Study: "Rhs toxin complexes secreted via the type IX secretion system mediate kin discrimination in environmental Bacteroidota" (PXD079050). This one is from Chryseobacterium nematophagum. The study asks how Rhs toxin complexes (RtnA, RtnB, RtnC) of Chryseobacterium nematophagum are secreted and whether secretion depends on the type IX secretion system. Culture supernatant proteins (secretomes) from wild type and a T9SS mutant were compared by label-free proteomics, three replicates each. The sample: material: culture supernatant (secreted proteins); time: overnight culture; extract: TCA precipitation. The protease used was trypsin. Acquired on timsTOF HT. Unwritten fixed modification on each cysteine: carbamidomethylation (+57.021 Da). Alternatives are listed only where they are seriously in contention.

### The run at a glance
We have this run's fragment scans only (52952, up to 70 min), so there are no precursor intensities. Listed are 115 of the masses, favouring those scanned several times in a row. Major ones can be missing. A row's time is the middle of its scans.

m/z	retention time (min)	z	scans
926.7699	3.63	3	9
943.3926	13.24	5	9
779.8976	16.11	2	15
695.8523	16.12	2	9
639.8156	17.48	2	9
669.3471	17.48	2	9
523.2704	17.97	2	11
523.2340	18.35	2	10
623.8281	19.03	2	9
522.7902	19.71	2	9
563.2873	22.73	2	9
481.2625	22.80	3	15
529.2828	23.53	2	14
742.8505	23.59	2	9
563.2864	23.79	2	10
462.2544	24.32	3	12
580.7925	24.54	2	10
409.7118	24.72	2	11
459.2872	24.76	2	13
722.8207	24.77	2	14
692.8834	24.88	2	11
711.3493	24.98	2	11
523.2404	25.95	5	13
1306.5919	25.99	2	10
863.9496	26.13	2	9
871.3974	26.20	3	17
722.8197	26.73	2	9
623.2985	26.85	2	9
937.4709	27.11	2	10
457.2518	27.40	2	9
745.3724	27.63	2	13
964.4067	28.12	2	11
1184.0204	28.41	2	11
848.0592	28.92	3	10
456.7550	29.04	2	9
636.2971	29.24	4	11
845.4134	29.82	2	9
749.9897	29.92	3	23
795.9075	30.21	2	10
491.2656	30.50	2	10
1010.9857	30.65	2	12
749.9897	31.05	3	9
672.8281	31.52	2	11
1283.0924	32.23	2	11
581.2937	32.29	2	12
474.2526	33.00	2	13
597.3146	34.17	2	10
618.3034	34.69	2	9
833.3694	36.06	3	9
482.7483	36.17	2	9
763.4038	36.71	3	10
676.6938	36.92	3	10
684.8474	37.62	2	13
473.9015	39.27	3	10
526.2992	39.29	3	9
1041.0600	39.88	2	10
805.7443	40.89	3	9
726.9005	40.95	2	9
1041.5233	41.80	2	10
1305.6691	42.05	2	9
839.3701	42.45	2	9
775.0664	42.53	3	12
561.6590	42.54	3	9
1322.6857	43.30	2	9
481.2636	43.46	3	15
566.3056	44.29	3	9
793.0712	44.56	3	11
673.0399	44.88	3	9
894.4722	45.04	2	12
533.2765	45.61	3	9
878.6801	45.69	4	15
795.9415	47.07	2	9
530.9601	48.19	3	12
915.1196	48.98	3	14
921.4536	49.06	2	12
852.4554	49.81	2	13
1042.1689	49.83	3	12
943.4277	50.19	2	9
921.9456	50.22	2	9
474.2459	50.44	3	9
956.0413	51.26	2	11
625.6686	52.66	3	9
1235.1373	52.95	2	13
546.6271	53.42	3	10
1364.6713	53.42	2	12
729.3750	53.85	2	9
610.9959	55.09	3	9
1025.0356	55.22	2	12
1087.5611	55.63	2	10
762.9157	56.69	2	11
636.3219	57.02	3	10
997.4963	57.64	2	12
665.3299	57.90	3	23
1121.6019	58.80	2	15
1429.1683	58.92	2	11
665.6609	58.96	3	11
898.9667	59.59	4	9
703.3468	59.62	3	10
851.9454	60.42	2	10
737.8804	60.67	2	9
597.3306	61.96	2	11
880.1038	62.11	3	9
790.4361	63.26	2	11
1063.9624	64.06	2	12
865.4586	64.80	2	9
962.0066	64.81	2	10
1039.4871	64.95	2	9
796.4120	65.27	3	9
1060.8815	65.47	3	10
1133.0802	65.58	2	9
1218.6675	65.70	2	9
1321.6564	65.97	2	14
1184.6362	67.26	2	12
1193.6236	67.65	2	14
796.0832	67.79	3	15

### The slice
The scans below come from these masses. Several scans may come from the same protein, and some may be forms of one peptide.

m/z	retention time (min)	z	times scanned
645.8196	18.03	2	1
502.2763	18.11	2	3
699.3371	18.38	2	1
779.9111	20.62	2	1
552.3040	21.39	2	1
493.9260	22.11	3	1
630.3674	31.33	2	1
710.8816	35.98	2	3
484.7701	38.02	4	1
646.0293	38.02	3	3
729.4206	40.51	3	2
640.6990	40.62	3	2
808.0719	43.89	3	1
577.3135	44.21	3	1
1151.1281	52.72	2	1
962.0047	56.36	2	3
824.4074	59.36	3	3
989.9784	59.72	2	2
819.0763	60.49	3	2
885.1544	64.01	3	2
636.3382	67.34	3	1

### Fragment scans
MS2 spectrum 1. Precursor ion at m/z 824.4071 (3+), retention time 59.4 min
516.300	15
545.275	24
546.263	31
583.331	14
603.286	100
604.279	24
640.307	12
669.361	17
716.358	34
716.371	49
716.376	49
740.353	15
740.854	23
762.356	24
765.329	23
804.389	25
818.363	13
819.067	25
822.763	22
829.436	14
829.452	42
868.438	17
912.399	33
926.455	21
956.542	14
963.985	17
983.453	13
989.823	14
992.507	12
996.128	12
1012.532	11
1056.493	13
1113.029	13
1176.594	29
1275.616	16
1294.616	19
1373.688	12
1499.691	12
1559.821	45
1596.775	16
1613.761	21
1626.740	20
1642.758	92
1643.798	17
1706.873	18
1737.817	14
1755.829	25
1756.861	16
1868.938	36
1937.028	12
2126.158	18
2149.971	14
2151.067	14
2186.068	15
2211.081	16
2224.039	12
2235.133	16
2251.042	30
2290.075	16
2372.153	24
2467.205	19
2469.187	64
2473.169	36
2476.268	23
Best match: M[Oxidation]KDPNYFPATIANYILGGGGEAR [0.90]
Protein: Insulinase family protein (D1632_15190, A0A3M7L815)
Peak annotations:
545.275  y11-17^2
546.263  y6
603.286  y7
716.371  y8
740.353  b13^2
740.854  b13^2 13C
765.329  b6
829.452  y9
912.399  b7
926.455  b16-17^2
992.507  y10
1294.616  b11
1559.821  y16
1642.758  b14
1706.873  y17
1737.817  b15-18
1755.829  b15
1868.938  b16

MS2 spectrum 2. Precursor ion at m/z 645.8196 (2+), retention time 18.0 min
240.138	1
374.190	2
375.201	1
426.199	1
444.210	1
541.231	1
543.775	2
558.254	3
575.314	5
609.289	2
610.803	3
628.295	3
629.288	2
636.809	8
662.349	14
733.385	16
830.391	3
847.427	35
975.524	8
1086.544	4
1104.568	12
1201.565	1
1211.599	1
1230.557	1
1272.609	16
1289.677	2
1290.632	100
Best match: ADEKNASSIAER [0.99]
Protein: Insulinase family protein (D1632_15190, A0A3M7L815)
Peak annotations:
375.201  y3
426.199  b4-18
444.210  b4
541.231  b5-17
558.254  b5
575.314  y5
629.288  b6
636.809  prec-18^2
662.349  y6
733.385  y7
847.427  y8
975.524  y9
1104.568  y10
1290.632  prec

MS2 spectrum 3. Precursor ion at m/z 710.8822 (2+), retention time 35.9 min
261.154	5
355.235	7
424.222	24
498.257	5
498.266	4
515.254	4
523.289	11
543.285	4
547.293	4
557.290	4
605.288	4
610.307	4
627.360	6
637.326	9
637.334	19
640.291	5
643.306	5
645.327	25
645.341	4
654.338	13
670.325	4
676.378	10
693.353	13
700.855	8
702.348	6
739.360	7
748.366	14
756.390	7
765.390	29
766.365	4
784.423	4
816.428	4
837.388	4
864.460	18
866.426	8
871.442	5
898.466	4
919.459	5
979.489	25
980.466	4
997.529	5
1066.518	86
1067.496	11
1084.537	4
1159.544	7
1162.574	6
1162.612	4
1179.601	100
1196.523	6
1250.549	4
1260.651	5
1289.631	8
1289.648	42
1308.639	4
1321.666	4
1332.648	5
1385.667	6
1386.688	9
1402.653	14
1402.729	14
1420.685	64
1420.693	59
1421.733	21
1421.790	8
Best match: IQLSDVQNVYNK [0.99]
Protein: Insulinase family protein (D1632_15190, A0A3M7L815)
Peak annotations:
261.154  y2
355.235  b3
424.222  y3
523.289  y4
557.290  b5
637.334  y5
645.327  y11-18^2
654.338  y11^2
748.366  y6-17
765.390  y6
784.423  b7
864.460  y7
898.466  b8
979.489  y8
997.529  b9
1066.518  y9
1162.574  y10-17
1179.601  y10
1289.648  y11-18

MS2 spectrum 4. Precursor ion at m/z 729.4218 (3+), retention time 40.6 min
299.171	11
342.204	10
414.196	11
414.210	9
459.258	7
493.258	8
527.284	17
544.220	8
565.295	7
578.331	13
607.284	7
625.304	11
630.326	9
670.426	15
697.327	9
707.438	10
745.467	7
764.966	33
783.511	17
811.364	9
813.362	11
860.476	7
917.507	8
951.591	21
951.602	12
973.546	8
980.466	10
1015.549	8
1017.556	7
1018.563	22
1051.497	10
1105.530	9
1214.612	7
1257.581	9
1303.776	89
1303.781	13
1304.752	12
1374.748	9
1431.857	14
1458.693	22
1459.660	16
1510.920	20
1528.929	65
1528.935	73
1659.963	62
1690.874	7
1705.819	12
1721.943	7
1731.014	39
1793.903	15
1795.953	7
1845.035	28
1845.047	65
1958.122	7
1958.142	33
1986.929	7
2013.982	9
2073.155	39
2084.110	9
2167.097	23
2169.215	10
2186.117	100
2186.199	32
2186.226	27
Best match: IDLNAMPKPGPTPAINIAKPK [0.99]
Protein: Insulinase family protein (D1632_15190, A0A3M7L815)
Peak annotations:
299.171  internal LNA
342.204  b3
414.196  internal DLNA
527.284  b5
578.331  internal PKPGPT
670.426  y6
707.438  y14-18^2
764.966  y15^2
783.511  y7
951.602  y9
1303.776  y13
1510.920  y15-18
1528.929  y15
1659.963  y16
1731.014  y17
1845.047  y18
1958.122  y19
2073.155  y20

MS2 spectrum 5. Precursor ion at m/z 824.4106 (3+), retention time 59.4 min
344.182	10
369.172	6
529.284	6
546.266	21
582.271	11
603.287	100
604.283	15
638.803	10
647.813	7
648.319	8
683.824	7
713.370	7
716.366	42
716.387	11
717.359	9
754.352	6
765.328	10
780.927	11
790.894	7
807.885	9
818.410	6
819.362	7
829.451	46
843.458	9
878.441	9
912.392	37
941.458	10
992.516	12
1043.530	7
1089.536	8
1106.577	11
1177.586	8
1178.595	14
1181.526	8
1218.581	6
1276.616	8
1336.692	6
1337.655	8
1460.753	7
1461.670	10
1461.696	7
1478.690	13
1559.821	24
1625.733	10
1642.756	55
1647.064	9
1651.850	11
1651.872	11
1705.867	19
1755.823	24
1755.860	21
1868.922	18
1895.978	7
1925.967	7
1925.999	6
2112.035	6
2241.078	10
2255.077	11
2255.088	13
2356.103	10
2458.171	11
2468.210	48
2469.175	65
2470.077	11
Same precursor as scan 1 and at about the same time. The peaks in common include scan 1's b15, b16, y6, y7, y8, y9, y10 and y16.
Best match: M[Oxidation]KDPNYFPATIANYILGGGGEAR [0.90]
Protein: Insulinase family protein (D1632_15190, A0A3M7L815)
Peak annotations:
546.266  y6
582.271  b10-18^2
603.287  y7
638.803  b11-18^2
647.813  b11^2
648.319  b11^2 13C
716.366  y8
765.328  b6
818.410  prec-18^3
829.451  y9
878.441  b15^2
912.392  b7
992.516  y10
1089.536  y11-17
1106.577  y11
1177.586  y12
1181.526  b10
1276.616  b11-18
1461.670  b13-18
1559.821  y16
1625.733  b14-17
1642.756  b14
1755.823  b15
1868.922  b16
1925.967  b17

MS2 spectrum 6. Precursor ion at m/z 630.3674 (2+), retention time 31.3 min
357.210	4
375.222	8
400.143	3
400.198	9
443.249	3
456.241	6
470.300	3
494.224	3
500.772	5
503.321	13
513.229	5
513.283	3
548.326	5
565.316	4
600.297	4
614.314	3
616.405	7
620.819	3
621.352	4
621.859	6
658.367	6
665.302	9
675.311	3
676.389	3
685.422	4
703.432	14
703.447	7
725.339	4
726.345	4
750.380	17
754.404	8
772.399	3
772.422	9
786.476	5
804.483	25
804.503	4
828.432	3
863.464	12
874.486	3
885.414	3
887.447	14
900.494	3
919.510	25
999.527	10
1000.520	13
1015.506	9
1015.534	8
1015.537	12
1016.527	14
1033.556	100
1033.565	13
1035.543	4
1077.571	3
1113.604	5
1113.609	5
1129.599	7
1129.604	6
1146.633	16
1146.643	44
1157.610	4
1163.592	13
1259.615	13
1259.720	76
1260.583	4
Best match: ILNDTSLKLDK [0.99]
Protein: Adenylosuccinate lyase (D1632_12985, A0A3M7L8H7)
Peak annotations:
357.210  y3-18
375.222  y3
443.249  b8^2
456.241  b4
503.321  y4
565.316  y10-17^2
616.405  y5
621.352  prec-18^2
621.859  prec-17^2
685.422  y6-18
703.432  y6
786.476  y7-18
804.483  y7
919.510  y8
1015.537  y9-18
1016.527  y9-17
1033.556  y9
1113.609  b10
1129.604  y10-17
1146.633  y10
1259.720  prec

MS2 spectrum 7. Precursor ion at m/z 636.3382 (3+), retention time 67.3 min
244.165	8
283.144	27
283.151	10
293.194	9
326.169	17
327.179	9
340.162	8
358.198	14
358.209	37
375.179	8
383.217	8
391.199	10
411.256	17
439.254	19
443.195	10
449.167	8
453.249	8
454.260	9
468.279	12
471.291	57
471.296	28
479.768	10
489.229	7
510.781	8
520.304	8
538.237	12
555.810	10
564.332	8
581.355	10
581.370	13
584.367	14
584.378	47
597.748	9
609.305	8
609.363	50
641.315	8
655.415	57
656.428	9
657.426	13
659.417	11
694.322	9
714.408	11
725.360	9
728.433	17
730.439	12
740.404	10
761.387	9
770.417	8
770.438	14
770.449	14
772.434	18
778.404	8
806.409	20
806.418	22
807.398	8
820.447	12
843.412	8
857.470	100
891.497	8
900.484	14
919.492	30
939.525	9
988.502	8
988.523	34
Best match: YFPEVLGLMSDAIINPK [0.99]
Protein: Insulinase family protein (D1632_15190, A0A3M7L815)
Peak annotations:
244.165  y2
283.144  a2
326.169  internal PEV
358.209  y3
439.254  internal PEVL
454.260  y4-17
471.291  y4
584.378  y5
609.363  internal PEVLGL
655.415  y6
770.438  y7
806.409  b7
857.470  y8
891.497  a8
919.492  b8
988.523  y9

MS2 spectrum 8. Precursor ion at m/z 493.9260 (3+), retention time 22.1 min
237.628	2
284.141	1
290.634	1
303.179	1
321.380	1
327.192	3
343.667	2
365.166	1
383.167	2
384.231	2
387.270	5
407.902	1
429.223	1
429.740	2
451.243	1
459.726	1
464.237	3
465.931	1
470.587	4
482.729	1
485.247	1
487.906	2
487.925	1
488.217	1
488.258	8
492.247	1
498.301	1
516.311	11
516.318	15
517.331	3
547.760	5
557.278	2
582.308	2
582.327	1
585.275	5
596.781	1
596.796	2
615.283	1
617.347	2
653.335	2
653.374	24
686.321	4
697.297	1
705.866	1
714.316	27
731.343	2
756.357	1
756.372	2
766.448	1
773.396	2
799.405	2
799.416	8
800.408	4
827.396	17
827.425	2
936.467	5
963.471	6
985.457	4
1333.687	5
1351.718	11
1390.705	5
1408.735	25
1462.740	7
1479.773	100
Best match: AGGDRQEIHEVIR [0.99]
Protein: Adenylosuccinate lyase (D1632_12985, A0A3M7L8H7)
Peak annotations:
284.141  b6-18^2
327.192  y5^2
387.270  y3
451.243  y11^3
482.729  b9^2
487.925  prec-18^3
488.258  prec-17^3
498.301  y4-18
516.311  y4
557.278  a6
585.275  b6
596.796  b11^2
653.335  b12^2
653.374  y5
686.321  a7
697.297  b7-17
714.316  b7
766.448  y6
799.405  a8
827.396  b8
1333.687  y11-18
1351.718  y11
1390.705  y12-18
1408.735  y12
1479.773  prec

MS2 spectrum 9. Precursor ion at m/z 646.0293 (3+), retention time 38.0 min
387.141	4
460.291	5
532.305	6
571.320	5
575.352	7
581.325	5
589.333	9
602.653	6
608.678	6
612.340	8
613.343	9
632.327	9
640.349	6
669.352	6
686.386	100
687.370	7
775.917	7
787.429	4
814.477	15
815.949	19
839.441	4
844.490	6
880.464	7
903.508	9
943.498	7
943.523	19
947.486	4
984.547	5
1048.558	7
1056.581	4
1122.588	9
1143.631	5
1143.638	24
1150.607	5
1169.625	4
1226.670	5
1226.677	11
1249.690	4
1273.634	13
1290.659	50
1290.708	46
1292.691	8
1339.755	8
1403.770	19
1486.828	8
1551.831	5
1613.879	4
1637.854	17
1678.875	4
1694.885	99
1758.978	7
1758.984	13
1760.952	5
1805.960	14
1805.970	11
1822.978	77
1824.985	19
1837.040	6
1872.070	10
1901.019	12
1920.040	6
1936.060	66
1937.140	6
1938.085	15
Best match: LKGSFIM[Oxidation]SLEKPETIAR [0.99]
Protein: Insulinase family protein (D1632_15190, A0A3M7L815)
Peak annotations:
460.291  y4
571.320  y5-18
589.333  y5
640.349  prec-17^3
669.352  y6-17
686.386  y6
775.917  y13^2
814.477  y7
839.441  y15-17^2
880.464  b8
943.523  y8
1122.588  b10
1143.638  y10
1226.677  y11-64
1339.755  y12-64
1403.770  y12
1486.828  y13-64
1637.854  y14
1694.885  y15
1758.978  y16-64
1805.960  y16-17
1822.978  y16
1936.060  prec

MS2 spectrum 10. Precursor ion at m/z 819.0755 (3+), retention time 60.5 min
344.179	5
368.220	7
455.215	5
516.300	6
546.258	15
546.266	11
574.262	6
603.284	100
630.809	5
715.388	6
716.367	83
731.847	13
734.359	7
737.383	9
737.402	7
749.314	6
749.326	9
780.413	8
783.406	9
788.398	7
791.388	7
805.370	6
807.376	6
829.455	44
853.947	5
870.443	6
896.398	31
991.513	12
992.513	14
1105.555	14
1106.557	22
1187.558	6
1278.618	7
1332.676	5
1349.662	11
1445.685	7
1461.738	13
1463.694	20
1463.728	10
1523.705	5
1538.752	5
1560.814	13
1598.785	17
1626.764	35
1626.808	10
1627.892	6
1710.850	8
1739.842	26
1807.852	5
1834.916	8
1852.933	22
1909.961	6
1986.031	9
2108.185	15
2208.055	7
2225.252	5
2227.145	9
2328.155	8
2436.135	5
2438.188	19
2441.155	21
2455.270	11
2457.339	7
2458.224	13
Relative to scan 1, the neutral mass is about 15.99 Da lighter. Recurring here: that scan's y6, y7, y8, y9 and y10. Moved by the same mass: that scan's b6 to 749.326, b7 to 896.398, b11 to 1278.618, b14 to 1626.764, b15 to 1739.842.
Best match: MKDPNYFPATIANYILGGGGEAR [0.90]
Protein: Insulinase family protein (D1632_15190, A0A3M7L815)
Peak annotations:
546.266  y6
574.262  b10-18^2
603.284  y7
630.809  b11-18^2
716.367  y8
749.326  b6
780.413  y16^2
805.370  b14-17^2
829.455  y9
853.947  y17^2
896.398  b7
992.513  y10
1106.557  y11
1278.618  b11
1349.662  b12
1445.685  b13-18
1463.694  b13
1626.764  b14
1739.842  b15
1834.916  b16-18
1852.933  b16
1909.961  b17

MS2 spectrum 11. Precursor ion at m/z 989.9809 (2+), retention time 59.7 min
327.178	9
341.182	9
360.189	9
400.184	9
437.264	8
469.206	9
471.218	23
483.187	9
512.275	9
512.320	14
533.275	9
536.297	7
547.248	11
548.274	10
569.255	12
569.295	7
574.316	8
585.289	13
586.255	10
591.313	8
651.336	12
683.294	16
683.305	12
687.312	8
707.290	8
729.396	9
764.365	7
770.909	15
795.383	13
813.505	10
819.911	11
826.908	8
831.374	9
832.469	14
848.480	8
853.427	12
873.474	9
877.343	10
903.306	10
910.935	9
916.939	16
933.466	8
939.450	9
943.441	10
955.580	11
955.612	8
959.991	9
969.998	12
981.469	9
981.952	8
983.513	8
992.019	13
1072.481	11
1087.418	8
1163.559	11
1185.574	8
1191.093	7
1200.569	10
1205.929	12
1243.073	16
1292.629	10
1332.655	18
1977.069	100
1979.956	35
Best match: GTTGTAASFLELFNGDYSK [0.90]
Protein: Adenylosuccinate lyase (D1632_12985, A0A3M7L8H7)
Peak annotations:
400.184  b5-18
471.218  b6-18
569.255  y5
683.294  y6
910.935  y17^2
943.441  y8
981.469  prec-17^2
1072.481  y9
1185.574  y10
1332.655  y11

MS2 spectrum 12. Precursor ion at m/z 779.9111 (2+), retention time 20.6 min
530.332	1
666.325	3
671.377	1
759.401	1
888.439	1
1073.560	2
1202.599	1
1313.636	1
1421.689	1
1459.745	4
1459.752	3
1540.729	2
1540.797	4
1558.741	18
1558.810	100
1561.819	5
Best match: VKEEGKENDLIER [0.90]
Protein: Adenylosuccinate lyase (D1632_12985, A0A3M7L8H7)
Peak annotations:
530.332  y4
666.325  y11^2
671.377  b6
759.401  y6
888.439  y7
1073.560  y9
1202.599  y10
1313.636  y11-18
1459.745  y12
1558.810  prec

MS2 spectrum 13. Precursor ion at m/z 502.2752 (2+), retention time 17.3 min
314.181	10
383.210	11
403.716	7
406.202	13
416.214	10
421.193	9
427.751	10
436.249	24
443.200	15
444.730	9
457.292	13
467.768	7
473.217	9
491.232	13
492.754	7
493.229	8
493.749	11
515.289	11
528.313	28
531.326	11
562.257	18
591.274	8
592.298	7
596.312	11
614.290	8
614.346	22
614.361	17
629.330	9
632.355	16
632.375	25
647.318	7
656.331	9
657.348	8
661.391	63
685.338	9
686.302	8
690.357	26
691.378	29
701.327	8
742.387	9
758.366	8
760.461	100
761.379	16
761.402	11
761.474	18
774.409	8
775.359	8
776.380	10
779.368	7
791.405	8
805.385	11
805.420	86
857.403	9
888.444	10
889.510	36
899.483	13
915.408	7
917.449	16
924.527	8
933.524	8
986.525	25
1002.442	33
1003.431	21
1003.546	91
Best match: NEVTDKAVK [0.95]
Protein: Insulinase family protein (D1632_15190, A0A3M7L815)
Peak annotations:
416.214  internal TDKA
436.249  y8-18^2
661.391  y6
758.366  b7
760.461  y7
889.510  y8
1003.546  prec

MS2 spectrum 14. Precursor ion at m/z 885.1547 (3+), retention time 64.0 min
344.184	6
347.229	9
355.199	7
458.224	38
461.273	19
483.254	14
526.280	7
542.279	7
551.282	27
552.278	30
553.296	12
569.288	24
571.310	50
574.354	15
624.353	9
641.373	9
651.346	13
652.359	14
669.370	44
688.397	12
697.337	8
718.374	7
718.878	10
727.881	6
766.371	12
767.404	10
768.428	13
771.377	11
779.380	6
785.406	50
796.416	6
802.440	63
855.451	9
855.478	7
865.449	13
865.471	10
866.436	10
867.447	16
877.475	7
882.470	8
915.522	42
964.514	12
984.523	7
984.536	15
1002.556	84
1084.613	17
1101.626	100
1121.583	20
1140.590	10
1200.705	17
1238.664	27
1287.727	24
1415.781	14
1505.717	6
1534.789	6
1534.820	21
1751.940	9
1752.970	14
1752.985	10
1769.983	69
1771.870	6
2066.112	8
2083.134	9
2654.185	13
Best match: TEINIVDVPSAVQSVVSLNNINSLK [0.99]
Protein: Insulinase family protein (D1632_15190, A0A3M7L815)
Peak annotations:
344.184  b3
347.229  y3
355.199  internal VPSA
458.224  b4
461.273  y4
483.254  internal PSAVQ
553.296  b5-18
571.310  b5
574.354  y5
652.359  b6-18
688.397  y6
767.404  b7-18
785.406  b7
802.440  y7
867.447  b8-17
915.522  y8
984.536  y9-18
1002.556  y9
1084.613  y10-17
1101.626  y10
1121.583  b11-18
1200.705  y11
1238.664  b12
1287.727  y12
1415.781  y13
1534.820  b15-18
1752.970  y17-17
1769.983  y17
2066.112  y20-17
2083.134  y20

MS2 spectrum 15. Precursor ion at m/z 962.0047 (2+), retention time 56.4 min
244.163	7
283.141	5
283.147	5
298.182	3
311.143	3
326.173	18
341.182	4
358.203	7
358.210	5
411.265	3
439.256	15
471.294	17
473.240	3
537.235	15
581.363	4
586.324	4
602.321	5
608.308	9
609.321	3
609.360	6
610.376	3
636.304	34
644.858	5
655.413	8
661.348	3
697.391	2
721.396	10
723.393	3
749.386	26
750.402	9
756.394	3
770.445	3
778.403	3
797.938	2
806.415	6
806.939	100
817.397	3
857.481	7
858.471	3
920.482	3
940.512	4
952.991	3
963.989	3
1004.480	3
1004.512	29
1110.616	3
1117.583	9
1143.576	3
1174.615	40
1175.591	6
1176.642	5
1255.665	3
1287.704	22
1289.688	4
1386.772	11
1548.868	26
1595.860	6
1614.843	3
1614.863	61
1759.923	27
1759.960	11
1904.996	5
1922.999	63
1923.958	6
Against scan 7, the neutral mass is about 16.00 Da heavier. The peaks in common include that scan's b7, y2, y3, y4, y6, y7 and y8. Shifted by that mass: that scan's y9 to 1004.512.
Best match: YFPEVLGLM[Oxidation]SDAIINPK [0.99]
Protein: Insulinase family protein (D1632_15190, A0A3M7L815)
Peak annotations:
244.163  y2
283.141  a2
311.143  b2
326.173  internal PEV
341.182  y3-17
358.210  y3
439.256  internal PEVL
471.294  y4
473.240  internal FPEV
537.235  b4
608.308  a5
609.360  internal PEVLGL
636.304  b5
655.413  y6
721.396  a6
749.386  b6
770.445  y7
797.938  y15-18^2
806.415  b7
806.939  y15^2
857.481  y8
940.512  y9-64
952.991  prec-18^2
1004.512  y9
1110.616  y11-64
1117.583  y10
1174.615  y11
1287.704  y12
1386.772  y13
1548.868  y15-64
1595.860  y15-17
1759.923  y16
1922.999  prec

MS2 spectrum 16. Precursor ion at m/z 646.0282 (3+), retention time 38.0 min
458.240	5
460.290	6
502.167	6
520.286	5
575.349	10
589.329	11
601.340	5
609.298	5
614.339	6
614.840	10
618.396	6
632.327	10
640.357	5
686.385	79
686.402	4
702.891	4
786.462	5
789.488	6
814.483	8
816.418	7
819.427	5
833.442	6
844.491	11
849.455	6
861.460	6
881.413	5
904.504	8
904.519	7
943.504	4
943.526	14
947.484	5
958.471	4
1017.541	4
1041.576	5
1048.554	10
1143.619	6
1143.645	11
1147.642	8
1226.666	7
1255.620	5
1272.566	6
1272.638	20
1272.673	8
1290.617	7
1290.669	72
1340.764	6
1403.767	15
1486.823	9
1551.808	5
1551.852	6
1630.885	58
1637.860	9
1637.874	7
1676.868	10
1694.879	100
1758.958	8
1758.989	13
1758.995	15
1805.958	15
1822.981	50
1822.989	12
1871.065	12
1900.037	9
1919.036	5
The same precursor as scan 9 and at about the same time. The peaks in common include that scan's y6, y7, y8, y10, y12, y14, y15 and y16.
Best match: LKGSFIM[Oxidation]SLEKPETIAR [0.99]
Protein: Insulinase family protein (D1632_15190, A0A3M7L815)
Peak annotations:
460.290  y4
520.286  y9-17^2
589.329  y5
640.357  prec-17^3
686.385  y6
814.483  y7
819.427  y14^2
943.526  y8
1143.645  y10
1272.673  y11-18
1290.669  y11
1403.767  y12
1486.823  y13-64
1630.885  y15-64
1637.860  y14
1676.868  y15-18
1694.879  y15
1758.989  y16-64
1805.958  y16-17
1822.981  y16

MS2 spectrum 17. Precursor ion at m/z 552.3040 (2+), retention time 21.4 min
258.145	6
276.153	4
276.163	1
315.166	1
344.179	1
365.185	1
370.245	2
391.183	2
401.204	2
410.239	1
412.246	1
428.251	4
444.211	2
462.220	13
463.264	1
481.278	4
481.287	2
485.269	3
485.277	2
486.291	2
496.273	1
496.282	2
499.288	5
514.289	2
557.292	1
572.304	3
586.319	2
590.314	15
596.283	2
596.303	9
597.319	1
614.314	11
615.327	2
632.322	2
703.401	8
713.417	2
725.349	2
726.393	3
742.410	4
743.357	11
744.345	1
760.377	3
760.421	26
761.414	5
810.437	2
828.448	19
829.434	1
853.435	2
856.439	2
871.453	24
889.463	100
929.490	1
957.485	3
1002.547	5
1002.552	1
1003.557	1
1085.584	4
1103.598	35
Best match: TIEGLKADEK [0.99]
Protein: Insulinase family protein (D1632_15190, A0A3M7L815)
Peak annotations:
258.145  y2-18
276.153  y2
315.166  internal KAD
344.179  b3
370.245  internal GLKA
391.183  y3
401.204  b4
428.251  internal EGLK
444.211  y4-18
462.220  y4
486.291  a5
496.273  b5-18
514.289  b5
572.304  y5-18
590.314  y5
703.401  y6
713.417  b7
742.410  y7-18
760.421  y7
810.437  b8-18
828.448  b8
871.453  y8-18
889.463  y8
929.490  a9
957.485  b9
1002.547  y9
1003.557  y9 13C
1103.598  prec

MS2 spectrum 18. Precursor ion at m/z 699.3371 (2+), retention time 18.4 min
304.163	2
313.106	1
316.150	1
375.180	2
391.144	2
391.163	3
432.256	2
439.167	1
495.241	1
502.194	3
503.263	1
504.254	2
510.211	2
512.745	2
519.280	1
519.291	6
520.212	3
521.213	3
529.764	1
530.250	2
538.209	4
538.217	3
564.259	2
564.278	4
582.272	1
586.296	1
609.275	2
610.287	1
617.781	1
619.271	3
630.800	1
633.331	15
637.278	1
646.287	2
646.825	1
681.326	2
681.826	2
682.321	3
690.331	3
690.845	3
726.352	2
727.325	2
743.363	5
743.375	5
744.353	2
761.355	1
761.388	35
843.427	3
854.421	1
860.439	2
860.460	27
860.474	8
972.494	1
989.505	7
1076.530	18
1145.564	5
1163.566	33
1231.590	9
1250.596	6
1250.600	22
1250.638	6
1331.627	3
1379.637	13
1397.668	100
Best match: FSSSEVQNSKER [0.99]
Protein: Insulinase family protein (D1632_15190, A0A3M7L815)
Peak annotations:
304.163  y2
316.150  internal SEV
391.144  internal SSSE
391.163  b4-18
432.256  y3
519.291  y4
529.764  y9-18^2
530.250  y9-17^2
538.217  b5
619.271  b6-18
633.331  y5
637.278  b6
690.331  prec-18^2
743.375  y6-18
761.388  y6
843.427  y7-17
860.460  y7
989.505  y8
1076.530  y9
1145.564  y10-18
1163.566  y10
1250.596  y11
1397.668  prec

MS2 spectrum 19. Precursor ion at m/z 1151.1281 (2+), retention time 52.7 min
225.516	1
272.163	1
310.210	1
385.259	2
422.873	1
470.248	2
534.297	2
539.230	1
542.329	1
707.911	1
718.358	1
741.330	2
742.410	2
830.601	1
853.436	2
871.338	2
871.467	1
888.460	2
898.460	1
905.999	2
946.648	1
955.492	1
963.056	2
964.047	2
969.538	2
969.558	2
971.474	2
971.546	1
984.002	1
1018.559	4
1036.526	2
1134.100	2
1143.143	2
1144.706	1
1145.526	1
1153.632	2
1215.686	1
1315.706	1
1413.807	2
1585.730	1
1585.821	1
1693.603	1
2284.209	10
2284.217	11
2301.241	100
Best match: TFQLNNGLTVMIVENNKLPR [0.60]
Protein: Insulinase family protein (D1632_15190, A0A3M7L815), if the peptide is right
Peak annotations:
385.259  y3
718.358  b6
853.436  y7-17
888.460  b8
963.056  y17^2
969.538  y8
1018.559  y18-17^2
1315.706  b12-17
1413.807  y12
2301.241  prec

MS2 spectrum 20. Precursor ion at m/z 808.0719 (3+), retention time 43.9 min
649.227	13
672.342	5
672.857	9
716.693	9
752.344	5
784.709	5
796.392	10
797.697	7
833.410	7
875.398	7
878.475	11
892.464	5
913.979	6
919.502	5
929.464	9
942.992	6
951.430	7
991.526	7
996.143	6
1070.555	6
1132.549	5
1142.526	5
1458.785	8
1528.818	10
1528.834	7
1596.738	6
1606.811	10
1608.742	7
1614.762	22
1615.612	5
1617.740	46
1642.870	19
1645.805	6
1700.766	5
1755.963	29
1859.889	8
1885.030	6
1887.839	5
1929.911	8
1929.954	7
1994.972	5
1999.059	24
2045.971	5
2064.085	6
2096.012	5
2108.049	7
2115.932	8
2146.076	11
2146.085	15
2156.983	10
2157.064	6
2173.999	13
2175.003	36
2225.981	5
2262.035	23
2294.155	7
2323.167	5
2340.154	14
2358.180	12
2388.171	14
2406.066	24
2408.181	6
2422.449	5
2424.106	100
Best match: EFM[Oxidation]NELNAISTVKPEELENAK [0.90]
Protein: Insulinase family protein (D1632_15190, A0A3M7L815)
Peak annotations:
649.227  b5-18
672.857  y12^2
878.475  y16^2
929.464  y8
942.992  y17^2
991.526  y18-17^2
1528.818  y14
1642.870  y15
1755.963  y16
1999.059  y18
2146.076  y19
Looks chimeric with: YSEDADVDRELNGFFKDNYK [z=3] - y9 1132.549, y13 1645.805, y15 1859.889, y17 2045.971, b18 2115.932, y18 2175.003, y19 2262.035

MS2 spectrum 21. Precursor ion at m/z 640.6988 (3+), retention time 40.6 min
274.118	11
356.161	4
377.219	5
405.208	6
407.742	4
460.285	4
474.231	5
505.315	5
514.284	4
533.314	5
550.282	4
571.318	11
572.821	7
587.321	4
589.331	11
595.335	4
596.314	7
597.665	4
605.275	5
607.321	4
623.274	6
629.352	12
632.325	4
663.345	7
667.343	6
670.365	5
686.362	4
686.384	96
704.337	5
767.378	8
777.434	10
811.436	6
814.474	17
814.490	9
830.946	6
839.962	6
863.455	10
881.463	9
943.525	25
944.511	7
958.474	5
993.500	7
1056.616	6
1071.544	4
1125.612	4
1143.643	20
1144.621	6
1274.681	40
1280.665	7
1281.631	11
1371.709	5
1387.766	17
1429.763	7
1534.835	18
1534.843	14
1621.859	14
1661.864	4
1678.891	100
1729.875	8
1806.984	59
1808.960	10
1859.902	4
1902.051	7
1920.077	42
Compared with scan 16, the neutral mass is about 15.99 Da lighter. The peaks in common include scan 16's y4, y5, y6, y7, y8 and y10. Moved by the same mass, divided by the ion's charge: scan 16's y11 to 1274.681, y12 to 1387.766, y14 to 1621.859, y14^2 to 811.436, y15 to 1678.891.
Best match: LKGSFIMSLEKPETIAR [0.99]
Protein: Insulinase family protein (D1632_15190, A0A3M7L815)
Peak annotations:
407.742  y7^2
460.285  y4
505.315  a5
533.314  b5
571.318  y5-18
589.331  y5
686.384  y6
777.434  b7
811.436  y14^2
814.474  y7
830.946  y15-18^2
943.525  y8
1056.616  y9
1143.643  y10
1274.681  y11
1387.766  y12
1534.835  y13
1621.859  y14
1661.864  y15-17
1678.891  y15
1806.984  y16
1920.077  prec

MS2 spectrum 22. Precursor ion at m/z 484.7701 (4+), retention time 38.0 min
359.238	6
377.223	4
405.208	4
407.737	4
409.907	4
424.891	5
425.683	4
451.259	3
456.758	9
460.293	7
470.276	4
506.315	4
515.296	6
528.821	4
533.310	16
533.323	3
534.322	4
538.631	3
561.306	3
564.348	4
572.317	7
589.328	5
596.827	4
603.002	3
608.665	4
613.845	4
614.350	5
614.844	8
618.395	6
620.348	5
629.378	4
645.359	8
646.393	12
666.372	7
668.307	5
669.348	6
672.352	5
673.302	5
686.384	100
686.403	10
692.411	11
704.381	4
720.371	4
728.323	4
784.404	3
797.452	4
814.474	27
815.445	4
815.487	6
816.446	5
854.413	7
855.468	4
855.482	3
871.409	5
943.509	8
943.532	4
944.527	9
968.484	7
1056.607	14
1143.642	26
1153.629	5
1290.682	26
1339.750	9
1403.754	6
The same neutral mass as scan 16, at another charge and at about the same time. The peaks in common include scan 16's y4, y5, y6, y7, y8, y10, y11 and y12.
Best match: LKGSFIM[Oxidation]SLEKPETIAR [0.99]
Protein: Insulinase family protein (D1632_15190, A0A3M7L815)
Peak annotations:
359.238  y3
407.737  y7^2
460.293  y4
515.296  b5-18
533.310  b5
572.317  y10^2
589.328  y5
618.395  a6
629.378  b6-17
646.393  b6
669.348  y6-17
686.384  y6
797.452  y7-17
814.474  y7
943.509  y8
1056.607  y9
1143.642  y10
1290.682  y11
1339.750  y12-64
1403.754  y12

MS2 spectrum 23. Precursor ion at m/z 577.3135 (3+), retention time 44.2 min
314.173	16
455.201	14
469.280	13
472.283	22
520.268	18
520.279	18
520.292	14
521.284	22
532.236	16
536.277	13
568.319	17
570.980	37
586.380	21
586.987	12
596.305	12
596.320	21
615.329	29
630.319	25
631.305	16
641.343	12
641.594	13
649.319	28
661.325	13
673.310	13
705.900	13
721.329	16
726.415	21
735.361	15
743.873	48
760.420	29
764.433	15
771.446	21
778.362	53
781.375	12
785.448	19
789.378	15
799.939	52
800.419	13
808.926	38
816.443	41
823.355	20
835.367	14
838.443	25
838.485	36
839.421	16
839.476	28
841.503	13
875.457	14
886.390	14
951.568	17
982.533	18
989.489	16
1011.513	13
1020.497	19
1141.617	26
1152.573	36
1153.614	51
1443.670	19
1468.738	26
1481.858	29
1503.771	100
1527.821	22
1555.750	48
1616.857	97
Best match: LLQNLKEIEEPFEK [0.90]
Protein: Adenylosuccinate lyase (D1632_12985, A0A3M7L8H7)
Peak annotations:
469.280  b4
520.279  y4
631.305  y5-18
649.319  y5
743.873  y12-17^2
778.362  y6
799.939  y13-18^2
800.419  y13-17^2
808.926  y13^2
1020.497  y8
1503.771  y12
1616.857  y13

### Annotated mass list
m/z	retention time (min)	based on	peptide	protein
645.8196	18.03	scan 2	ADEKNASSIAER	Insulinase family protein (A0A3M7L815)
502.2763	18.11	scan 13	NEVTDKAVK	Insulinase family protein (A0A3M7L815)
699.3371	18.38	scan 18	FSSSEVQNSKER	Insulinase family protein (A0A3M7L815)
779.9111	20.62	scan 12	VKEEGKENDLIER	Adenylosuccinate lyase (A0A3M7L8H7)
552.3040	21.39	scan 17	TIEGLKADEK	Insulinase family protein (A0A3M7L815)
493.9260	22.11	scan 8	AGGDRQEIHEVIR	Adenylosuccinate lyase (A0A3M7L8H7)
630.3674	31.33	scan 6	ILNDTSLKLDK	Adenylosuccinate lyase (A0A3M7L8H7)
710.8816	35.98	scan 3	IQLSDVQNVYNK	Insulinase family protein (A0A3M7L815)
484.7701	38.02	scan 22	LKGSFIM[Oxidation]SLEKPETIAR	Insulinase family protein (A0A3M7L815)
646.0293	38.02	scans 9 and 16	LKGSFIM[Oxidation]SLEKPETIAR	Insulinase family protein (A0A3M7L815)
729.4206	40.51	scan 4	IDLNAMPKPGPTPAINIAKPK	Insulinase family protein (A0A3M7L815)
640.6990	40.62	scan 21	LKGSFIMSLEKPETIAR	Insulinase family protein (A0A3M7L815)
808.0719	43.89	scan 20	EFM[Oxidation]NELNAISTVKPEELENAK	Insulinase family protein (A0A3M7L815)
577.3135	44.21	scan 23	LLQNLKEIEEPFEK	Adenylosuccinate lyase (A0A3M7L8H7)
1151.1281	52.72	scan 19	TFQLNNGLTVMIVENNKLPR (uncertain)	Insulinase family protein (A0A3M7L815), if the peptide is right
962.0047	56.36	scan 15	YFPEVLGLM[Oxidation]SDAIINPK	Insulinase family protein (A0A3M7L815)
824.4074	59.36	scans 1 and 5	M[Oxidation]KDPNYFPATIANYILGGGGEAR	Insulinase family protein (A0A3M7L815)
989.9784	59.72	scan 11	GTTGTAASFLELFNGDYSK	Adenylosuccinate lyase (A0A3M7L8H7)
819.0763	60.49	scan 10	MKDPNYFPATIANYILGGGGEAR	Insulinase family protein (A0A3M7L815)
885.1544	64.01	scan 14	TEINIVDVPSAVQSVVSLNNINSLK	Insulinase family protein (A0A3M7L815)
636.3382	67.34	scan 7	YFPEVLGLMSDAIINPK	Insulinase family protein (A0A3M7L815)

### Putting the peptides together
- Scans 1, 2, 3, 4, 5, 7, 9, 10, 13, 14, 15, 16, 17, 18, 20, 21 and 22: 11 peptides of Insulinase family protein (D1632_15190, A0A3M7L815). These scans cover residues 23-43, 129-175, 200-211, 261-308, 344-373 and 376-392 of its 677 residues. Scan 19 may belong here too.
- Scans 6, 8, 11, 12 and 23: 5 peptides of Adenylosuccinate lyase (D1632_12985, A0A3M7L8H7). These scans cover residues 191-209, 262-275, 383-395 and 405-428 of its 475 residues.